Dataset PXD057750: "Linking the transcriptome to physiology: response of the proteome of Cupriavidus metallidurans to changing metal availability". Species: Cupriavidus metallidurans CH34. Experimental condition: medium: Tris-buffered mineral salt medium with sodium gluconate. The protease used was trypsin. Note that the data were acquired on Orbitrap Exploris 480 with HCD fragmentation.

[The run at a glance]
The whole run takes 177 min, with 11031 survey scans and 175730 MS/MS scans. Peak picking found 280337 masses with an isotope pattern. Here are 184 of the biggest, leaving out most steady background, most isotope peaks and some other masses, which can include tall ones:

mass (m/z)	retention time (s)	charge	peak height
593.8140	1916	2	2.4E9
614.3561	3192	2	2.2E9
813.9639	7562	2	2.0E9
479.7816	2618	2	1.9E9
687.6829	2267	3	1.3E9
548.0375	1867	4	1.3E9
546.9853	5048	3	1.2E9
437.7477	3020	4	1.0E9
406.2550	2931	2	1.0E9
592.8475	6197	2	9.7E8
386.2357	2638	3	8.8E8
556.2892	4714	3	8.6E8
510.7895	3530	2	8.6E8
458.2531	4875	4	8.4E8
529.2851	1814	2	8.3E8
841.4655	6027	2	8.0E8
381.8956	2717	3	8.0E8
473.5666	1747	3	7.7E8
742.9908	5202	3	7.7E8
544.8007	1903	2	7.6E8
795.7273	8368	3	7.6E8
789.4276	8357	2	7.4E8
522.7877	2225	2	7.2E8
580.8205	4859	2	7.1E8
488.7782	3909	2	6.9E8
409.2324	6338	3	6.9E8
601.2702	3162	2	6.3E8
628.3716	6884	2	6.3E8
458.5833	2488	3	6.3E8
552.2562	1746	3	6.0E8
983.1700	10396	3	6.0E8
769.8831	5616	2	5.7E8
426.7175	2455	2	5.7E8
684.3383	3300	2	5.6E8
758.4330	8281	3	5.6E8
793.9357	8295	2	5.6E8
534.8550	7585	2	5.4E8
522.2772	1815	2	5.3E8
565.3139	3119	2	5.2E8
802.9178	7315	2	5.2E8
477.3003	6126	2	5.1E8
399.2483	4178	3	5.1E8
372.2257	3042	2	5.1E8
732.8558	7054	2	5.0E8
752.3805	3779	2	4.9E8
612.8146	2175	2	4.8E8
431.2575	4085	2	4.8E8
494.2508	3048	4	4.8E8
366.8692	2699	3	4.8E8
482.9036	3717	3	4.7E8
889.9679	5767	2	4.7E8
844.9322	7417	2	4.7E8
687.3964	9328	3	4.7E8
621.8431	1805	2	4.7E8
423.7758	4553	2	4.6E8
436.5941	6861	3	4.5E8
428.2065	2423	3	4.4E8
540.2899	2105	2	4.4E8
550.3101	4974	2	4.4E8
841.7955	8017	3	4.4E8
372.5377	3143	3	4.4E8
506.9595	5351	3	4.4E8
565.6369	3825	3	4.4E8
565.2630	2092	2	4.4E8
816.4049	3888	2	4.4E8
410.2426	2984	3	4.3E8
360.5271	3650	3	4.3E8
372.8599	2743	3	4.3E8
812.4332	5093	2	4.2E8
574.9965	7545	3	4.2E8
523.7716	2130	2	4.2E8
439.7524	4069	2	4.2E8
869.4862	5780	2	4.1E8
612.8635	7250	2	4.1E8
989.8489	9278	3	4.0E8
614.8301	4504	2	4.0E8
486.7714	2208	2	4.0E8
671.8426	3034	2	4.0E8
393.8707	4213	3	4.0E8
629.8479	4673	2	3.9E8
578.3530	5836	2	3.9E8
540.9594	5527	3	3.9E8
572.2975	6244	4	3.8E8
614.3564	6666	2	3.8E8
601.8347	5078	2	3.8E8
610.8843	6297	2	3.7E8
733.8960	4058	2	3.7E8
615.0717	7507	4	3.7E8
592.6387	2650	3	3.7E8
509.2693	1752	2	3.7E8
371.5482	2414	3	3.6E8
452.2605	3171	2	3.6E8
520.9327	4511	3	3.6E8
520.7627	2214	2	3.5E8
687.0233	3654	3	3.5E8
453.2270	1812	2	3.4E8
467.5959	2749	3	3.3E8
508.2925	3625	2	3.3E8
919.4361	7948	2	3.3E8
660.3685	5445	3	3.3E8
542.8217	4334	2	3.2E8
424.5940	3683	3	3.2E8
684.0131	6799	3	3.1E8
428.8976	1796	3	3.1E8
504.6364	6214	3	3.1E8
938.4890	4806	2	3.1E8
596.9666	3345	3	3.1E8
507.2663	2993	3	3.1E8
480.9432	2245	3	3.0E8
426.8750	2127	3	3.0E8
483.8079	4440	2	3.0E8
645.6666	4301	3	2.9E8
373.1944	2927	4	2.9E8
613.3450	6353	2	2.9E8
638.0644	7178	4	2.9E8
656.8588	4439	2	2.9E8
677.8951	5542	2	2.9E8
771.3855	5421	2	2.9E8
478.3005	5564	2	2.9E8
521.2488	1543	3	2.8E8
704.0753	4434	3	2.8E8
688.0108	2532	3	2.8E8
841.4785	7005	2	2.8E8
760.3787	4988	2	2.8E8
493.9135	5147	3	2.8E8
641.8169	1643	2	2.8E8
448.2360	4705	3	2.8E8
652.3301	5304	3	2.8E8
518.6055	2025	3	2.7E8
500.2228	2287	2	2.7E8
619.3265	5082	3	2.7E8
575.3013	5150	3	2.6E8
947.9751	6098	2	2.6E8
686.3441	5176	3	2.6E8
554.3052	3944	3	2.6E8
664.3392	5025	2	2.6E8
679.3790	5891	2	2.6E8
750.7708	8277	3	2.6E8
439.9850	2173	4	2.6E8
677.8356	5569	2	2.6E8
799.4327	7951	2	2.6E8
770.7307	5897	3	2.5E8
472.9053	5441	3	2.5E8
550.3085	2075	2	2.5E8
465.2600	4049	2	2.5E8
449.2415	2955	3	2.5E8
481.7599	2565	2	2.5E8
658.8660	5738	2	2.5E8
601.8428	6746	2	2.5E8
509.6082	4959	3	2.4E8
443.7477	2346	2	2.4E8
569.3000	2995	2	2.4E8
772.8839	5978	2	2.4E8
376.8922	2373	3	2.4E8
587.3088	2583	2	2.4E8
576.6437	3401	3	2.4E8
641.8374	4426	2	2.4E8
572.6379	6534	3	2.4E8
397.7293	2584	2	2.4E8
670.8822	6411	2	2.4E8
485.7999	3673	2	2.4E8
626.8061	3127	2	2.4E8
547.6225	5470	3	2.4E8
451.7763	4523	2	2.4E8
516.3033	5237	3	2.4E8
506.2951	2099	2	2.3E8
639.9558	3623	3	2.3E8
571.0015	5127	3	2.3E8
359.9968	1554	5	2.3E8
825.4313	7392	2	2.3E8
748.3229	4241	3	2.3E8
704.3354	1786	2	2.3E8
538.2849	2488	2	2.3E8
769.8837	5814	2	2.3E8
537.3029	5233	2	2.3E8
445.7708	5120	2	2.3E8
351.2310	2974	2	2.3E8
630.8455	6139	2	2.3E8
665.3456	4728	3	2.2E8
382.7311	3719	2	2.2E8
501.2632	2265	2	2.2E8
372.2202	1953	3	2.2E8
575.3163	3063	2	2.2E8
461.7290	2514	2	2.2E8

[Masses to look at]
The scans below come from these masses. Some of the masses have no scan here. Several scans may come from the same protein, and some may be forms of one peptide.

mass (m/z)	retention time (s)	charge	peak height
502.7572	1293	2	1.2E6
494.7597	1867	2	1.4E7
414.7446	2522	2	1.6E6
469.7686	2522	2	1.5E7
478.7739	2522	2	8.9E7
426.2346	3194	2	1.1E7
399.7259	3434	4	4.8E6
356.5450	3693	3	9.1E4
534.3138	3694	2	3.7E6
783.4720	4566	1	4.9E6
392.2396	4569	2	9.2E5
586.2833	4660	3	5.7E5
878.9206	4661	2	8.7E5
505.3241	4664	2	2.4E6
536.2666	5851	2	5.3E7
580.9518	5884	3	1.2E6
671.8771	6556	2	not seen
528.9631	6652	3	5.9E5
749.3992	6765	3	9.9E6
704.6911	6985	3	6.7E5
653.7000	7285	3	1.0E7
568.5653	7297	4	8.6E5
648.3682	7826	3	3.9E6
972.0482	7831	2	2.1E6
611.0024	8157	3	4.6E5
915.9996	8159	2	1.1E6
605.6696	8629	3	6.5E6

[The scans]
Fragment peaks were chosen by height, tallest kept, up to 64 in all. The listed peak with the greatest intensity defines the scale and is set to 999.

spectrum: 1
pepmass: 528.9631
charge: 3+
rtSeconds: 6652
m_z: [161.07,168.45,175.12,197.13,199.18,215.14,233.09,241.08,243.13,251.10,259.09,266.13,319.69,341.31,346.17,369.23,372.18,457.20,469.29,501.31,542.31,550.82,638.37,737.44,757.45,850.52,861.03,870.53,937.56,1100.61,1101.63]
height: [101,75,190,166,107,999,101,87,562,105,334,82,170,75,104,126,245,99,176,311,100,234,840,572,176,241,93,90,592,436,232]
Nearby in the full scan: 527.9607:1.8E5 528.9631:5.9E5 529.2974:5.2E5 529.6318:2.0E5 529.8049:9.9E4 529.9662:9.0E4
First choice: IEELYSLVHQVVR - 0.99
Assignments: y1 175.12, a2 215.14, internal YS-H2O 233.09, internal EE-H2O 241.08, b2 243.13, internal YS 251.10, internal EE 259.09, internal HQ 266.13, y5++ 319.69, y6++ 369.23, b3 372.18, y8++ 469.29, y4 501.31, y9-NH3++ 542.31, y9++ 550.82, y5 638.37, y6 737.44, y7 850.52, y8 937.56, y9 1100.61

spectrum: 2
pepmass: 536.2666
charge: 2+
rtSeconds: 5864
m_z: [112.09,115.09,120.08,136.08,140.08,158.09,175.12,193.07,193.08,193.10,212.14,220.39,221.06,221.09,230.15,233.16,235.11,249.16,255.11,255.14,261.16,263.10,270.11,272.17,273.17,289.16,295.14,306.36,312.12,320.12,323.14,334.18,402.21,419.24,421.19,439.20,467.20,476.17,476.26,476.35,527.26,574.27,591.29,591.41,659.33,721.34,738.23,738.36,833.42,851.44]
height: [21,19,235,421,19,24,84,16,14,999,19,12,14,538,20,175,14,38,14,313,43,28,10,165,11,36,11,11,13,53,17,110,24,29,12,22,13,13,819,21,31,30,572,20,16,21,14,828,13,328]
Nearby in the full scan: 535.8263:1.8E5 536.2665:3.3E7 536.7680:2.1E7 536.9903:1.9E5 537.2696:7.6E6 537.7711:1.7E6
First choice: GYLFDGFPR - 0.99
Assignments: R-NH3 immonium 112.09, F immonium 120.08, Y immonium 136.08, y1-NH3 158.09, y1 175.12, a2 193.10, b2 221.09, internal LF-CO 233.16, internal FD-CO 235.11, y2-NH3 255.14, internal LF 261.16, internal FD 263.10, y2 272.17, internal FDG 320.12, b3 334.18, y3-NH3 402.21, y3 419.24, internal FDGF 467.20, y4 476.26, p-H2O++ 527.26, y5 591.29, y6 738.36, y7-H2O 833.42, y7 851.44

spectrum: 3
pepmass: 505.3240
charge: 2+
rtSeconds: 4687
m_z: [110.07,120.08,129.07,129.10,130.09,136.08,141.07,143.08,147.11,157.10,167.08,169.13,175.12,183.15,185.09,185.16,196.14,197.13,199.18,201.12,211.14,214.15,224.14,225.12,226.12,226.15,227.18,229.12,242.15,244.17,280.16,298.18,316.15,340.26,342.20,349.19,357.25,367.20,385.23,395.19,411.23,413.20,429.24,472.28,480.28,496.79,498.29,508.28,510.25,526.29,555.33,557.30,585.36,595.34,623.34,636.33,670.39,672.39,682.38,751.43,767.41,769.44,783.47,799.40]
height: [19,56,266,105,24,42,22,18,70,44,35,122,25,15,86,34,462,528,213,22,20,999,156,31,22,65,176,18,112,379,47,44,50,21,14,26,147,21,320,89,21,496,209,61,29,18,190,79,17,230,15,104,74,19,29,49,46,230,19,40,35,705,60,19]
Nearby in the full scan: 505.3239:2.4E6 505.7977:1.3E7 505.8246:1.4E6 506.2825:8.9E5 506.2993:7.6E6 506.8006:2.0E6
First choice: LILLGAPGAGK - 0.90
Assignments: y1-H2O 129.10, y1-NH3 130.09, y1 147.11, a2 199.18, b2 227.18, b3 340.26, y5 429.24, y7 557.30, y8 670.39, y9 783.47
Probably co-isolated: QIPSLDLPK [z=2] - b2 242.15, y2 244.17, y3 357.25, y4 472.28, y5 585.36, y6 672.39, y7 769.44

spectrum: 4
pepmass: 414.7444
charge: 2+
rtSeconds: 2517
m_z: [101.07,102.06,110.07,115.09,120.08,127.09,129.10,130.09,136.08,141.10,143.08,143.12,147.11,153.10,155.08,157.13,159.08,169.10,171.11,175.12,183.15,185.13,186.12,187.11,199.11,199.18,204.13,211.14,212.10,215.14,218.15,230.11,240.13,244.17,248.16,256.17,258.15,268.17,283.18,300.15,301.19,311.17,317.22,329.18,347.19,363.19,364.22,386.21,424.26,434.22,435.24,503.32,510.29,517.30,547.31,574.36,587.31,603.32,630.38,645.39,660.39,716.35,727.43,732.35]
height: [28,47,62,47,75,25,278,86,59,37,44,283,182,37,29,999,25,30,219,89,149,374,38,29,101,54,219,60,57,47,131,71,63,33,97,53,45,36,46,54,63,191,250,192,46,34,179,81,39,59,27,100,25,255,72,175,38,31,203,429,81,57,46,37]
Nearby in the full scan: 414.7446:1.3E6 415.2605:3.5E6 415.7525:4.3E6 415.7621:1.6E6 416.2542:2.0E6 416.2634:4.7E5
First choice: TPLGIEAK - 0.99
Assignments: E immonium 102.06, y1-H2O 129.10, y1-NH3 130.09, y1 147.11, a2 171.11, b2 199.11, y2 218.15, internal PLG 268.17, internal GIE 300.15, y3-H2O 329.18, y3 347.19, y7++ 364.22, internal PLGIE 510.29, y5 517.30, y6 630.38, y7 727.43

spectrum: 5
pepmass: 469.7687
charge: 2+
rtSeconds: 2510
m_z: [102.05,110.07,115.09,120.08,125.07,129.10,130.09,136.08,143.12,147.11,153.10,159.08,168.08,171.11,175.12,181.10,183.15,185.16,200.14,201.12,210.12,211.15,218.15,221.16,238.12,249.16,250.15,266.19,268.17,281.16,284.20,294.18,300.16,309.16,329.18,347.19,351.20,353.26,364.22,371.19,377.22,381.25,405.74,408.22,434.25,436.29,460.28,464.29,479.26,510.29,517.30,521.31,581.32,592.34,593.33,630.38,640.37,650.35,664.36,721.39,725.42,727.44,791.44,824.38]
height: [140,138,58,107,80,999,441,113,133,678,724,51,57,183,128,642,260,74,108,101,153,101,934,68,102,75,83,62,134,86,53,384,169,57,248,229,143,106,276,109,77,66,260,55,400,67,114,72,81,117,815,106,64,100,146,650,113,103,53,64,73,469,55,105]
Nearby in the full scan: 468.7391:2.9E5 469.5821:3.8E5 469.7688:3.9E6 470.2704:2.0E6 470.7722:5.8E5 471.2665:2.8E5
Relative to scan 4, this peptide measures about 110.05 Da heavier. The two peak together, so the shorter may have broken off the longer in the ion source. The peaks in common include that scan's y1, y2, y3, y5, y6, y7 and y7++. Moved by the same mass: that scan's b2 to 309.16 (b4 here).
First choice: AGT[-18.0106]PLGIEAK - 0.90
Assignments: E immonium 102.05, y1-H2O 129.10, y1-NH3 130.09, internal LG-CO 143.12, y1 147.11, internal T[-18.0106]P-CO 153.10, internal LG 171.11, internal T[-18.0106]P 181.10, internal PL-CO 183.15, y2-H2O 200.14, y2-NH3 201.12, internal PL 211.15, y2 218.15, internal GT[-18.0106]P 238.12, internal PLG 268.17, a4 281.16, internal LGI 284.20, internal T[-18.0106]PL 294.18, internal GIE 300.16, b4 309.16, y3-H2O 329.18, y3 347.19, internal GT[-18.0106]PL 351.20, y7++ 364.22, internal GIEA 371.19, internal PLGI 381.25, y8++ 405.74, y9++ 434.25, y4 460.28, b6 479.26, internal PLGIE 510.29, y5 517.30, b7 592.34, y6 630.38, b8 721.39, y7 727.44

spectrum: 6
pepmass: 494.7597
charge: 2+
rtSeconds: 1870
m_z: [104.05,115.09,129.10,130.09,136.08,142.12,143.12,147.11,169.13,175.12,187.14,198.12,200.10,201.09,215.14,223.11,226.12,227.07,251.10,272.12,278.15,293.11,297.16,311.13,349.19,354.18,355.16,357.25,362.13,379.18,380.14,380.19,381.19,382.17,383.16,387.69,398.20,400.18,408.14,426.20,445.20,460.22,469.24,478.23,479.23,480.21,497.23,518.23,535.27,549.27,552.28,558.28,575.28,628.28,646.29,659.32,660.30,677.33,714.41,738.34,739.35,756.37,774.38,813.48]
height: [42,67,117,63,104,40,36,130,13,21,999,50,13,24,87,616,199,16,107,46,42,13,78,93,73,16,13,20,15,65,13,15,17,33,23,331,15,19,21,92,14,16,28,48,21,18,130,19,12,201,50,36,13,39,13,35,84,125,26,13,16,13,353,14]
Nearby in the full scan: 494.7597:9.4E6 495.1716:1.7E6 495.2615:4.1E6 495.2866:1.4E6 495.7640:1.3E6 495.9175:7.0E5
First choice: TIPQAEAMK - 0.99
Assignments: M immonium 104.05, y1-H2O 129.10, y1-NH3 130.09, y1 147.11, a2 187.14, internal PQ-CO 198.12, internal QA 200.10, internal AE 201.09, b2 215.14, internal PQ 226.12, internal AEA 272.12, y2 278.15, internal PQA 297.16, y3 349.19, y7-NH3++ 379.18, y7++ 387.69, internal QAEA 400.18, internal PQAE 426.20, y4-H2O 460.22, y4 478.23, internal PQAEA 497.23, y5 549.27, internal PQAEAM 628.28, y6-H2O 659.32, y6-NH3 660.30, y6 677.33, y7-H2O 756.37, y7 774.38

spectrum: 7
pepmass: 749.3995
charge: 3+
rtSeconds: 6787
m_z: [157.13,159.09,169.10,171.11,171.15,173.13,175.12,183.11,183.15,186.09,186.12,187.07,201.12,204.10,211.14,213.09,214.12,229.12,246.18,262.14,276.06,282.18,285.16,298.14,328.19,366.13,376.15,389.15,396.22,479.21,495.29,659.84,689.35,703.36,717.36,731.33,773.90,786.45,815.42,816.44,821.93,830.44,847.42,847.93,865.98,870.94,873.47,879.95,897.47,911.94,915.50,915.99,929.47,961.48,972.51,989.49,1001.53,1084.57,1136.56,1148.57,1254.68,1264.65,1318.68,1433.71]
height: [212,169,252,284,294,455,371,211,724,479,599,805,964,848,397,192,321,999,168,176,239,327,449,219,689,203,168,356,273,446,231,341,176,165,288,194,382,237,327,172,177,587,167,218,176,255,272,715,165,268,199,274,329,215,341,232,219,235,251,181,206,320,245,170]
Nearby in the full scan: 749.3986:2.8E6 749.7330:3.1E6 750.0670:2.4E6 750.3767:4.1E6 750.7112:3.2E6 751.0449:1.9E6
First choice: not identified

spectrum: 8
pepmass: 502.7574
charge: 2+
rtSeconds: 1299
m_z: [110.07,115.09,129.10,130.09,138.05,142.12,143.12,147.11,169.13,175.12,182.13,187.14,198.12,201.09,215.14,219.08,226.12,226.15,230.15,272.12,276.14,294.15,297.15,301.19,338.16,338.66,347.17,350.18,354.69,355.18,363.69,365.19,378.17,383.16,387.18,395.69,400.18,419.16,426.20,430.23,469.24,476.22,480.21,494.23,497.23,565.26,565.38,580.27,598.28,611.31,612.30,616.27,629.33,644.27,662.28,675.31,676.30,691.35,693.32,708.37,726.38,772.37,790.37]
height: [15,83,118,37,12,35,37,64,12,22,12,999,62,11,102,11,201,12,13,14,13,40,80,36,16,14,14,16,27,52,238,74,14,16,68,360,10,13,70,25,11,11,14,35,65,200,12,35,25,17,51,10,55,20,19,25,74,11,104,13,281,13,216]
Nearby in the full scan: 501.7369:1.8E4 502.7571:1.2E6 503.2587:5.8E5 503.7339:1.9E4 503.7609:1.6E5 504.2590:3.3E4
Against scan 6, this peptide measures about 16.00 Da heavier. Recurring here: that scan's b2 and y1. Moved by the same mass: that scan's y2 to 294.15, y3 to 365.19, y4 to 494.23, y5 to 565.26, y6 to 693.32.
First choice: TIPQAEAM[+15.9949]K - 0.99
Assignments: y1-H2O 129.10, y1-NH3 130.09, y1 147.11, a2 187.14, internal PQ-CO 198.12, internal AE 201.09, b2 215.14, internal AM[+15.9949] 219.08, internal PQ 226.12, y2-CH4SO 230.15, internal AEA 272.12, y2-H2O 276.14, y2 294.15, internal PQA 297.15, y3-CH4SO 301.19, y6-H2O++ 338.16, y6++ 347.17, y7-CH4SO++ 363.69, y3 365.19, y7-NH3++ 387.18, y7++ 395.69, internal QAEA 400.18, internal AEAM[+15.9949] 419.16, internal PQAE 426.20, y4-CH4SO 430.23, y4-H2O 476.22, y4 494.23, internal PQAEA 497.23, y5 565.26, y6-CH4SO 629.33, internal PQAEAM[+15.9949] 644.27, y6-H2O 675.31, y6-NH3 676.30, y6 693.32, y7-CH4SO 726.38, y7-H2O 772.37, y7 790.37

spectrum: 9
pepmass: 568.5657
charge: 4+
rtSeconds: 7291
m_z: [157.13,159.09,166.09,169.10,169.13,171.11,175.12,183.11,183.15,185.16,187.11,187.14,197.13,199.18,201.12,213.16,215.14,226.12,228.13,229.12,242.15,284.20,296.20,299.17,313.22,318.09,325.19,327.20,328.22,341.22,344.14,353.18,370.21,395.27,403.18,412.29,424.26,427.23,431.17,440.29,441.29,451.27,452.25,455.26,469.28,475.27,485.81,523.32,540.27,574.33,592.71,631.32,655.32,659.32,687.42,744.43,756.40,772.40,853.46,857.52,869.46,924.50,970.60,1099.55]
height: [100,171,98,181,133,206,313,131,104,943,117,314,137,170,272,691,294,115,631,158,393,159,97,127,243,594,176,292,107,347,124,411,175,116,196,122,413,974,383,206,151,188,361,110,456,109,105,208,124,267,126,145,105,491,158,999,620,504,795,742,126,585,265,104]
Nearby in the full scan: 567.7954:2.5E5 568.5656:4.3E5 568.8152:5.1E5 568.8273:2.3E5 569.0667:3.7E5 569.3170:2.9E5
First choice: KVMDAGGLVSDDIIIGLVK[+57.0215]DR - 0.35; alternatively something unlisted - 0.65
Assignments: y3+++ 159.09, y1 175.12, internal GGL 228.13, internal IIG 284.20, internal AGGL 299.17, internal SDD 318.09, internal GGLV 327.20, internal DDI 344.14, b9-H2O++ 427.23, internal SDDI 431.17, y8++ 485.81, y4 574.33, b7 659.32, y5 687.42, y6 744.43, b8 772.40, b9-H2O 853.46, y7 857.52, y8 970.60

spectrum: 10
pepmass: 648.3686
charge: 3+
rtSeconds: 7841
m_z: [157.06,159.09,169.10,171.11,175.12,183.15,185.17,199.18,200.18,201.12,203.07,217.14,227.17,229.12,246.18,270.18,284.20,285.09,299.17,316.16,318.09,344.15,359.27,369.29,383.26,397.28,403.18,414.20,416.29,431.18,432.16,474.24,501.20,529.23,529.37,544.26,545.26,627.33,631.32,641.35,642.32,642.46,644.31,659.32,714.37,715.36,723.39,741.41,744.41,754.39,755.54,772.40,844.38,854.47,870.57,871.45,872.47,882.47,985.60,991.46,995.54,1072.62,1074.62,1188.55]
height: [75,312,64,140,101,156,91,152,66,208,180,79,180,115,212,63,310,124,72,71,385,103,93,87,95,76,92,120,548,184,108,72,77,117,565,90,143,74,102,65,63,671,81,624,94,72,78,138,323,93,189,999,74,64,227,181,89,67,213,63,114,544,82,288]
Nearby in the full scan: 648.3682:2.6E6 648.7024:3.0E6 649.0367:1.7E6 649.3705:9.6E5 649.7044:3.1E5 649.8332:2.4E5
First choice: KVMDAGGLVSDDIIIGLVK - 0.99
Assignments: internal GL 171.11, internal II-CO 199.18, a2 200.18, internal DI-CO 201.12, internal SD 203.07, internal II 227.17, internal DI 229.12, y2 246.18, internal GLV 270.18, internal IIG 284.20, internal AGGL 299.17, internal SDD 318.09, internal DDI 344.15, y3 359.27, internal IGLV 383.26, internal IIIG 397.28, y4 416.29, internal SDDI 431.18, b4 474.24, y5 529.37, a7 631.32, b13-H2O++ 642.32, y6 642.46, b7 659.32, a8 744.41, b8-H2O 754.39, y7 755.54, b8 772.40, y8 870.57, y9 985.60, y10 1072.62, b12 1188.55

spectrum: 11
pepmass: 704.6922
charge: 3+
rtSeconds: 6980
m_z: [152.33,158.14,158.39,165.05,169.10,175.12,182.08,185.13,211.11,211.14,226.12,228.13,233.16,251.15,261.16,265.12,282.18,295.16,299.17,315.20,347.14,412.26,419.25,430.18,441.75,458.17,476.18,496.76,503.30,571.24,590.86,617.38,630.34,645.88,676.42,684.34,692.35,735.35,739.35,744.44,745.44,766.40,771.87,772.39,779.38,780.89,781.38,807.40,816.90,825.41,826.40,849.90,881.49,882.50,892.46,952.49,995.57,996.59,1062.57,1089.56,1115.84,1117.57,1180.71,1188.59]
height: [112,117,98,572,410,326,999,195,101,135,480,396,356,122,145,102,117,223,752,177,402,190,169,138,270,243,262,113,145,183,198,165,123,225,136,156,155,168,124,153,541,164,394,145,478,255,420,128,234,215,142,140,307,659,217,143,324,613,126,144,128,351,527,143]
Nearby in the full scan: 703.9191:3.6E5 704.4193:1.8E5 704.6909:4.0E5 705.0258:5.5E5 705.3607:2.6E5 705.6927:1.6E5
First choice: FIC[+57.0215]EKFGIPQISTGDMLR - 0.90
Assignments: y1 175.12, a2 233.16, b2 261.16, y3 419.25, y6 692.35, y7 779.38, b14-H2O++ 780.89, b14-NH3++ 781.38, b6-H2O 807.40, b6 825.41, y8 892.46, y10 1117.57

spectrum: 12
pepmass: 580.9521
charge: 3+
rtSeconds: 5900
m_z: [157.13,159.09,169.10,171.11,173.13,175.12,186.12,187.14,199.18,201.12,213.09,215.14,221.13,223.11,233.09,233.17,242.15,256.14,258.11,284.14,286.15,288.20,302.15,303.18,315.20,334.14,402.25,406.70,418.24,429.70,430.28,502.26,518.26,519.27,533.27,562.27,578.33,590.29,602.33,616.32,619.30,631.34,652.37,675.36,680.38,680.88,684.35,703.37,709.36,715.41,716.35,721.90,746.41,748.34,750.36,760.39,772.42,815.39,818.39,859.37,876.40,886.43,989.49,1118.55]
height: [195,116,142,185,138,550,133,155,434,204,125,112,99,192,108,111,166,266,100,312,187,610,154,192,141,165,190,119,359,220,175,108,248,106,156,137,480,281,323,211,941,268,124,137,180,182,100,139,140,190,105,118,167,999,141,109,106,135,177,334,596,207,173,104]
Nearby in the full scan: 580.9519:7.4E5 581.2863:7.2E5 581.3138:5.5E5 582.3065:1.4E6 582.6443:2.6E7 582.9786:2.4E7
First choice: YSTVMGLLQEGC[+57.0215]VQR - 0.99
Assignments: y1 175.12, a2 223.11, b2-H2O 233.09, y2-NH3 286.15, internal MGL 302.15, y2 303.18, b3-H2O 334.14, y3 402.25, y7-H2O++ 429.70, y4 562.27, y5 619.30, y6 748.34, y7-NH3 859.37, y7 876.40, y8 989.49

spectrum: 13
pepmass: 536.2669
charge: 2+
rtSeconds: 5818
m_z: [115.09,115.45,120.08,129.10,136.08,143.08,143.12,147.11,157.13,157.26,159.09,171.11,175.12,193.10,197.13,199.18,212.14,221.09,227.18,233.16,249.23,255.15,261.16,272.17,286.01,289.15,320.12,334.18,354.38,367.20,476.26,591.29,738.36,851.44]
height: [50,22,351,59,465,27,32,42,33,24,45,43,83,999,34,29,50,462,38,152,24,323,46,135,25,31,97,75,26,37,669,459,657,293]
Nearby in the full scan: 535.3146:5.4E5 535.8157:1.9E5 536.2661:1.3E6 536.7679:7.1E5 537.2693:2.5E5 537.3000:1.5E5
The same precursor as scan 2. Recurring here: scan 2's b2, b3, y1, y2, y4, y5, y6 and y7.
First choice: GYLFDGFPR - 0.99
Assignments: F immonium 120.08, Y immonium 136.08, y1 175.12, a2 193.10, b2 221.09, internal LF-CO 233.16, y2-NH3 255.15, internal LF 261.16, y2 272.17, internal FDG 320.12, b3 334.18, y4 476.26, y5 591.29, y6 738.36, y7 851.44

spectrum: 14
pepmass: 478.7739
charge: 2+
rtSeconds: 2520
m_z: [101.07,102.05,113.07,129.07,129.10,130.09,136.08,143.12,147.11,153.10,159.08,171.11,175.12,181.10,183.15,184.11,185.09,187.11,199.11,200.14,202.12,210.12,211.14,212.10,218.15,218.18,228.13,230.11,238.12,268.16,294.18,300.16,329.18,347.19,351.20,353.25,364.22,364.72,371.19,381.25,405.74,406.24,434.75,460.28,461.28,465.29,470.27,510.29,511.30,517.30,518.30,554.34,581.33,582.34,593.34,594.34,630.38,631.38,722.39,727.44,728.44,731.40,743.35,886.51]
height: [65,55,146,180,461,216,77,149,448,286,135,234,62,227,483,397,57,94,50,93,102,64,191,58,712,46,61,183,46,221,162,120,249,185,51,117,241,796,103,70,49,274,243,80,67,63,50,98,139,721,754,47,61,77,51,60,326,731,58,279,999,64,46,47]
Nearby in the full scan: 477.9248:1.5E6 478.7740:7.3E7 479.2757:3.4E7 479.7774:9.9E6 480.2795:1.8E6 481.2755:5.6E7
Relative to scan 5, the neutral mass is about 18.01 Da heavier. Shared peaks include that scan's y1, y2, y3, y4, y5, y6, y7 and y7++.
First choice: AGTPLGIEAK - 0.99
Assignments: a2 101.07, E immonium 102.05, b2 129.07, y1-H2O 129.10, y1-NH3 130.09, y1 147.11, y2-H2O 200.14, a3 202.12, b3-H2O 212.10, y2 218.15, b3 230.11, internal PLG 268.16, internal GIE 300.16, y3-H2O 329.18, y3 347.19, y7++ 364.22, internal GIEA 371.19, internal PLGI 381.25, y8-H2O++ 405.74, y4 460.28, internal PLGIE 510.29, y5 517.30, internal PLGIEA 581.33, y6 630.38, y7 727.44

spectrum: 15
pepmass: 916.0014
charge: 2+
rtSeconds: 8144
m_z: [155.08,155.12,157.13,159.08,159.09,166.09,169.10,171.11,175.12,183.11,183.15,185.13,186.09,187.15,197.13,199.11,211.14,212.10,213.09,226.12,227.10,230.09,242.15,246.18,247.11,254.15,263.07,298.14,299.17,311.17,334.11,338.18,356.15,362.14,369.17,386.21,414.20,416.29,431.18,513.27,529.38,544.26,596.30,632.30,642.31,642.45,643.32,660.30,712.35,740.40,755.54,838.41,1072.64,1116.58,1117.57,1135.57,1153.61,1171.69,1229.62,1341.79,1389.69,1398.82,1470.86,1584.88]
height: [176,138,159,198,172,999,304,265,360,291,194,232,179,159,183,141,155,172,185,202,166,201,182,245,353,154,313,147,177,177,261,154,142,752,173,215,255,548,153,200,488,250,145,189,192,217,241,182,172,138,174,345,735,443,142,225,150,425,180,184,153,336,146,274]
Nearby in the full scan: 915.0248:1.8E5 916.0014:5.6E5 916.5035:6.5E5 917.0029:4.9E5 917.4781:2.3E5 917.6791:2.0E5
Against scan 10, this peptide measures about 112.10 Da lighter. Shared peaks include scan 10's y2, y4, y5, y6, y7 and y10. Shifted by that mass: that scan's b4 to 362.14 (b3 here), b8 to 660.30 (b7 here).
First choice: VM[+15.9949]DAGGLVSDDIIIGLVK - 0.99
Assignments: b2-CH4SO 183.11, internal AGG 186.09, y2 246.18, b2 247.11, b3-CH4SO 298.14, internal AGGL 299.17, internal M[+15.9949]DA 334.11, b3 362.14, y4 416.29, internal SDDI 431.18, y5 529.38, b7-CH4SO 596.30, a7 632.30, y6 642.45, b7 660.30, y7 755.54, y10 1072.64, y11 1171.69, y13 1341.79, y14 1398.82, y16 1584.88

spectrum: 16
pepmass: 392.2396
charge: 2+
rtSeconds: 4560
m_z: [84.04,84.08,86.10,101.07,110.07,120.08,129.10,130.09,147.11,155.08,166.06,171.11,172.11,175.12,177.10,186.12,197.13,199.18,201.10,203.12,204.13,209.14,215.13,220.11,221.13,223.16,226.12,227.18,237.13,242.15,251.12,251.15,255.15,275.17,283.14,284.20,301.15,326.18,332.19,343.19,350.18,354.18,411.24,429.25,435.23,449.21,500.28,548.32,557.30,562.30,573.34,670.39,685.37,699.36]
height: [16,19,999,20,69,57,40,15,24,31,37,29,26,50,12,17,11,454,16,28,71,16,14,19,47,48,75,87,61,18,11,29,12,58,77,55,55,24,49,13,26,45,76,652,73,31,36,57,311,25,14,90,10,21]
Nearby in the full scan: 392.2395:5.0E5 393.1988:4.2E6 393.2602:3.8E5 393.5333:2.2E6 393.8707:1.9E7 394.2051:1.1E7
Compared with scan 3, this peptide measures about 226.17 Da lighter. Recurring here: that scan's b2, y1, y5, y7 and y8.
First choice: LLGAPGAGK - 0.99
Assignments: K-NH3 immonium 84.08, L/I immonium 86.10, y1-H2O 129.10, y1-NH3 130.09, y1 147.11, internal PG 155.08, internal LG 171.11, y2-H2O 186.12, a2 199.18, y2 204.13, y5++ 215.13, internal GAP 226.12, b2 227.18, internal LGA 242.15, y3 275.17, internal GAPG 283.14, b3 284.20, y4 332.19, y5 429.25, y6 500.28, y7 557.30, y8 670.39

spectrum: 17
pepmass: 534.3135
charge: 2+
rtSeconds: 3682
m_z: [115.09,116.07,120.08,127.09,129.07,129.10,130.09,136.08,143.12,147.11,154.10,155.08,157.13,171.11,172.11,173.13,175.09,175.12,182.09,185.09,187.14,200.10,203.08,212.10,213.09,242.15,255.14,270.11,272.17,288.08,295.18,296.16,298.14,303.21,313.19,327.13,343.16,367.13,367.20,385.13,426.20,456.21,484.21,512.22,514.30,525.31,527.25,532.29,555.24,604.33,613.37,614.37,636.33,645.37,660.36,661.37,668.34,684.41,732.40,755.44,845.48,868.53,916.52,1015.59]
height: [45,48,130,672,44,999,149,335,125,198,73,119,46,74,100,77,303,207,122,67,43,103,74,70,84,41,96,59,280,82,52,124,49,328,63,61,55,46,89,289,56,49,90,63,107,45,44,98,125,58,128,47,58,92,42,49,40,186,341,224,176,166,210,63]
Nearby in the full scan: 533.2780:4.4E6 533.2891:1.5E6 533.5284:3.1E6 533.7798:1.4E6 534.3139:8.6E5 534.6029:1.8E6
First choice: QALAAVIEPR - 0.99
Assignments: a2 172.11, y1 175.12, b2-H2O 182.09, b2 200.10, internal AAV 242.15, y2-NH3 255.14, y2 272.17, b3-H2O 295.18, b3-NH3 296.16, b3 313.19, b4-NH3 367.20, y4 514.30, p-H2O++ 525.31, y5 613.37, y6 684.41, y7 755.44, y8 868.53
Probably co-isolated: AMPDGDVALSLNDKR [z=3] - b2 203.08, y2 303.21, y4 532.29, y5 645.37, y6 732.40, y7 845.48, y8 916.52, y9 1015.59

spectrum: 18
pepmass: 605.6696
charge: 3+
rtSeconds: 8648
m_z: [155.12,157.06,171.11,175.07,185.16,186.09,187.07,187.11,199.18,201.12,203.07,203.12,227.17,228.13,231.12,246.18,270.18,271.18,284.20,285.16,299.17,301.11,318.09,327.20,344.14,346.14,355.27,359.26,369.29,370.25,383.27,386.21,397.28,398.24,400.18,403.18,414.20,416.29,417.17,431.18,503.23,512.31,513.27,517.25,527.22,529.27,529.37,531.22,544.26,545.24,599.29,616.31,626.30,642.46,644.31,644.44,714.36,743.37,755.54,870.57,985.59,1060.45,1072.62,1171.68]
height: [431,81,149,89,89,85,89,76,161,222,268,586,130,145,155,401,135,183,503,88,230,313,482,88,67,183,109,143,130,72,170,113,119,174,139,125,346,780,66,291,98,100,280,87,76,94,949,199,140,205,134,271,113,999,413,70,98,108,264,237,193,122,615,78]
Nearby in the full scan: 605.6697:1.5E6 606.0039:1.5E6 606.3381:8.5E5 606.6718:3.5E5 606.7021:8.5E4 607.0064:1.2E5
Compared with scan 15, this peptide measures about 16.00 Da lighter. The peaks in common include scan 15's y2, y4, y5, y6, y7, y10 and y11. Shifted by that mass: that scan's b2 to 231.12, b3 to 346.14, b7 to 644.31.
First choice: VMDAGGLVSDDIIIGLVK - 0.99
Assignments: internal GL 171.11, internal SD-CO 175.07, internal AGG 186.09, internal DA 187.07, internal VS 187.11, internal II-CO 199.18, internal SD 203.07, a2 203.12, internal II 227.17, internal GGL 228.13, b2 231.12, y2 246.18, internal GLV 270.18, internal IIG 284.20, internal AGGL 299.17, internal DAGG 301.11, internal SDD 318.09, internal GGLV 327.20, internal DDI 344.14, b3 346.14, y3 359.26, internal IGLV 383.27, internal IIIG 397.28, y4 416.29, internal SDDI 431.18, a6 503.23, y5 529.37, b6 531.22, a7 616.31, b7-H2O 626.30, y6 642.46, b7 644.31, b8 743.37, y7 755.54, y8 870.57, y9 985.59, b11 1060.45, y10 1072.62, y11 1171.68

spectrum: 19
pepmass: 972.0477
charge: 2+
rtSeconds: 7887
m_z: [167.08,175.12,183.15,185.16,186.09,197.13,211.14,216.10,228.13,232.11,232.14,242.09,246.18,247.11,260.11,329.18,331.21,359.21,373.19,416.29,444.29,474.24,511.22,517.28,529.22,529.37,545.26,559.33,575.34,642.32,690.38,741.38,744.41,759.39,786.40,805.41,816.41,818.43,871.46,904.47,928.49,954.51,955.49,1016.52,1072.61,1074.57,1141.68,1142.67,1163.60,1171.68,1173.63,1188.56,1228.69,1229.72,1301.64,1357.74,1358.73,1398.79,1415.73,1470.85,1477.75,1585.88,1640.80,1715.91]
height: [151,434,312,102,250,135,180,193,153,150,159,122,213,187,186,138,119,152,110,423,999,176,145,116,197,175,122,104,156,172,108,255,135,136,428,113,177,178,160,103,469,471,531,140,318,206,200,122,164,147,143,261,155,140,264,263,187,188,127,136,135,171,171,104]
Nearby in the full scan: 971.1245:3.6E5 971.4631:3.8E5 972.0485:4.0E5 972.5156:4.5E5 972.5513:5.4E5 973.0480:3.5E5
Same neutral mass as scan 10, in a different charge state. The peaks in common include that scan's b4, b12, y2, y4, y5 and y10.
First choice: KVMDAGGLVSDDIIIGLVK - 0.99
Assignments: internal AGG 186.09, b2-NH3 211.14, internal GGL 228.13, y2 246.18, b3 359.21, y4 416.29, b4 474.24, y5 529.37, b13-H2O++ 642.32, b9 871.46, y10 1072.61, y11 1171.68, b12 1188.56, b13 1301.64, y17 1715.91

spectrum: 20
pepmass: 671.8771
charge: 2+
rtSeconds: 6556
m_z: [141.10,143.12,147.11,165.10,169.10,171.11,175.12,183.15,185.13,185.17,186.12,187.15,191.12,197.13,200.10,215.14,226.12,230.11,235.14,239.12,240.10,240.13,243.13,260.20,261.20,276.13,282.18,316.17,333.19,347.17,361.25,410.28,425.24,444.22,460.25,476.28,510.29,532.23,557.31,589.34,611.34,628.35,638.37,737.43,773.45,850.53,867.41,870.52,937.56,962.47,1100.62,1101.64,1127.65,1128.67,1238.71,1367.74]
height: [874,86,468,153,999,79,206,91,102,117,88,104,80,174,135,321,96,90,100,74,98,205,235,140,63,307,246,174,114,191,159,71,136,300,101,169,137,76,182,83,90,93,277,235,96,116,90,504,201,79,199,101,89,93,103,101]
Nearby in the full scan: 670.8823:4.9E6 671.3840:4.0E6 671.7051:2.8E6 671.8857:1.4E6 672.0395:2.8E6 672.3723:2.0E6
Relative to scan 1, the neutral mass is about 242.13 Da lighter. The peaks in common include scan 1's y1, y5, y6, y7, y8 and y9.
First choice: ELYSLVHQVVR - 0.99
Assignments: y1 175.12, a2 215.14, b2 243.13, y5 638.37, y6 737.43, y7 850.53, y8 937.56, y9 1100.62

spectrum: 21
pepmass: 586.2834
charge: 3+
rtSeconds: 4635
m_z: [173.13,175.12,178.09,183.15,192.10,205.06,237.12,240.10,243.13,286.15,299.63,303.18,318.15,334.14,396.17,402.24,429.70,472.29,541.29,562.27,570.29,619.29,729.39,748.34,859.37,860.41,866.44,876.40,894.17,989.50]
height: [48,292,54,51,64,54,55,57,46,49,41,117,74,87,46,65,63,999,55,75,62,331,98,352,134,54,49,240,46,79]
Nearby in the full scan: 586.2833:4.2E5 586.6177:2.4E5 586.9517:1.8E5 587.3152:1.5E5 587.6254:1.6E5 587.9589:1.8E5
Compared with scan 12, this peptide measures about 15.99 Da heavier. Recurring here: scan 12's y1, y2, y3, y4, y5, y6, y7 and y8.
First choice: YSTVM[+15.9949]GLLQEGC[+57.0215]VQR - 0.99
Assignments: y1 175.12, internal M[+15.9949]G 205.06, y2-NH3 286.15, y2 303.18, internal M[+15.9949]GL 318.15, b3-H2O 334.14, y3 402.24, y7-H2O++ 429.70, y4 562.27, y5 619.29, y6 748.34, y7-NH3 859.37, y7 876.40, y8 989.50

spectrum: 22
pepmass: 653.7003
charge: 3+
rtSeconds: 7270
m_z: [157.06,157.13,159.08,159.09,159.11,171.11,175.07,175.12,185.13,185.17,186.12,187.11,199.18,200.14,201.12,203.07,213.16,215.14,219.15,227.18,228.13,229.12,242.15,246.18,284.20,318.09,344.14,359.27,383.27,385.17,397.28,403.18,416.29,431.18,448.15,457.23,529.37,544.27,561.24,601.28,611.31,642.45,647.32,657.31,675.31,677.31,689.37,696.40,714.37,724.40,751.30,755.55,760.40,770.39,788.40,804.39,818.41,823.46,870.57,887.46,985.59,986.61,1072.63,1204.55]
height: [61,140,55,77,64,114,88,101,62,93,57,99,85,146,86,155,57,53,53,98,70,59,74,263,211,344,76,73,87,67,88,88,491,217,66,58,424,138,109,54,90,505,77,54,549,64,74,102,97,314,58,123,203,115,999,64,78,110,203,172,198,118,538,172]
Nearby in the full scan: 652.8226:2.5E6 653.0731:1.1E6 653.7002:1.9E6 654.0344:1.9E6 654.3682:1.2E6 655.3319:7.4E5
Compared with scan 10, the neutral mass is about 16.00 Da heavier. Shared peaks include scan 10's y2, y3, y4, y5, y6, y8, y9 and y10. Moved by the same mass: that scan's b7 to 675.31, b8 to 788.40, b12 to 1204.55.
First choice: KVM[+15.9949]DAGGLVSDDIIIGLVK - 0.99
Assignments: internal VS-CO 159.11, internal GL 171.11, internal SD-CO 175.07, internal LV-CO 185.17, internal VS 187.11, internal II-CO 199.18, internal DI-CO 201.12, internal SD 203.07, internal LV 213.16, internal II 227.18, internal GGL 228.13, internal DI 229.12, y2 246.18, internal IIG 284.20, internal SDD 318.09, internal DDI 344.14, y3 359.27, internal IGLV 383.27, internal IIIG 397.28, y4 416.29, internal SDDI 431.18, internal DDII 457.23, y5 529.37, b7-CH4SO 611.31, y6 642.45, a7 647.32, b7 675.31, b8-CH4SO 724.40, a8 760.40, b8-H2O 770.39, b8 788.40, b9-CH4SO 823.46, y8 870.57, b9 887.46, y9 985.59, y10 1072.63, b12 1204.55

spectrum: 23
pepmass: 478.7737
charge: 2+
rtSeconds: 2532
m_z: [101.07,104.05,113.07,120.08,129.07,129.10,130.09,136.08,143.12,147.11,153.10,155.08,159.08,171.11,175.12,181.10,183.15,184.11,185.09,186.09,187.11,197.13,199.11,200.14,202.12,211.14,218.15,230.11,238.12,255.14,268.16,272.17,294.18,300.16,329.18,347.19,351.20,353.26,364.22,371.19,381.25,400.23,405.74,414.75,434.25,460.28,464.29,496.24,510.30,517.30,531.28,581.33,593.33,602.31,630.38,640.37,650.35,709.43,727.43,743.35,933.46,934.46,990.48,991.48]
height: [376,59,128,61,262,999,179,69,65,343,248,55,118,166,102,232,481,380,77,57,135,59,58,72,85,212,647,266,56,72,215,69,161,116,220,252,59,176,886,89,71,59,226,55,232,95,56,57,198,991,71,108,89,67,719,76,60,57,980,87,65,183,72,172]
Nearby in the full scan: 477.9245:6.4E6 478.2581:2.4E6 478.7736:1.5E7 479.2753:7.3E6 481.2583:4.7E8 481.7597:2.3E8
Same precursor as scan 14 and at about the same time. The peaks in common include scan 14's y1, y2, y3, y4, y5, y6, y7 and y7++.
First choice: AGTPLGIEAK - 0.99
Assignments: a2 101.07, b2 129.07, y1-H2O 129.10, y1-NH3 130.09, internal LG-CO 143.12, y1 147.11, internal GT 159.08, internal LG 171.11, internal TP-H2O 181.10, internal PL-CO 183.15, internal TP 199.11, y2-H2O 200.14, a3 202.12, internal PL 211.14, y2 218.15, b3 230.11, internal PLG 268.16, internal GIE 300.16, y3-H2O 329.18, y3 347.19, y7++ 364.22, internal GIEA 371.19, y8-H2O++ 405.74, y8++ 414.75, y9-H2O++ 434.25, y4 460.28, internal PLGIE 510.30, y5 517.30, internal PLGIEA 581.33, y6 630.38, y7-H2O 709.43, y7 727.43

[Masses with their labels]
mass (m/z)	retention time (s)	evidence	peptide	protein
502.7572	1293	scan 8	TIPQAEAM[+15.9949]K	adk
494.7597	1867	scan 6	TIPQAEAMK	adk
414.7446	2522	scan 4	TPLGIEAK	adk
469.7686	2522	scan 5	AGT[-18.0106]PLGIEAK	adk
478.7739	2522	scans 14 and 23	AGTPLGIEAK	adk
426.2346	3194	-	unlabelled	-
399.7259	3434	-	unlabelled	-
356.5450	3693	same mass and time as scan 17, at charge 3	QALAAVIEPR	ftsA
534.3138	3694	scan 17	QALAAVIEPR	ftsA
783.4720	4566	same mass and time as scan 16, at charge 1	LLGAPGAGK	adk
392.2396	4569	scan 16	LLGAPGAGK	adk
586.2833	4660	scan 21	YSTVM[+15.9949]GLLQEGC[+57.0215]VQR	ftsA
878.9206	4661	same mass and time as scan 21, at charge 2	YSTVM[+15.9949]GLLQEGC[+57.0215]VQR	ftsA
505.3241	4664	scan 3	LILLGAPGAGK	adk
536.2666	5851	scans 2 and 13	GYLFDGFPR	adk
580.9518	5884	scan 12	YSTVMGLLQEGC[+57.0215]VQR	ftsA
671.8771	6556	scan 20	ELYSLVHQVVR	ftsA
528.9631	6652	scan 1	IEELYSLVHQVVR	ftsA
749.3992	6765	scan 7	unlabelled	-
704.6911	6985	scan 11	FIC[+57.0215]EKFGIPQISTGDMLR	adk
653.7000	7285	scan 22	KVM[+15.9949]DAGGLVSDDIIIGLVK	adk
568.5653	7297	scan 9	KVMDAGGLVSDDIIIGLVK[+57.0215]DR (only a guess)	adk, if the peptide is right
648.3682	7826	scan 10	KVMDAGGLVSDDIIIGLVK	adk
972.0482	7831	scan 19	KVMDAGGLVSDDIIIGLVK	adk
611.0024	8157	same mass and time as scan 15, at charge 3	VM[+15.9949]DAGGLVSDDIIIGLVK	adk
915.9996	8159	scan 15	VM[+15.9949]DAGGLVSDDIIIGLVK	adk
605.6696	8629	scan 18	VMDAGGLVSDDIIIGLVK	adk

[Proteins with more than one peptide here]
- Scans 1, 12, 17, 20 and 21: 4 peptides of Cell division protein FtsA (ftsA, Q1LIN0). These scans cover residues 290-312 and 368-382 of its 410 residues.
- Scans 2, 3, 4, 5, 6, 8, 10, 11, 13, 14, 15, 16, 18, 19, 22 and 23: 9 peptides of Adenylate kinase (adk, Q1LR08). These scans cover residues 3-13, 19-36, 41-69 and 80-97 of its 221 residues. Scan 9 may belong here too.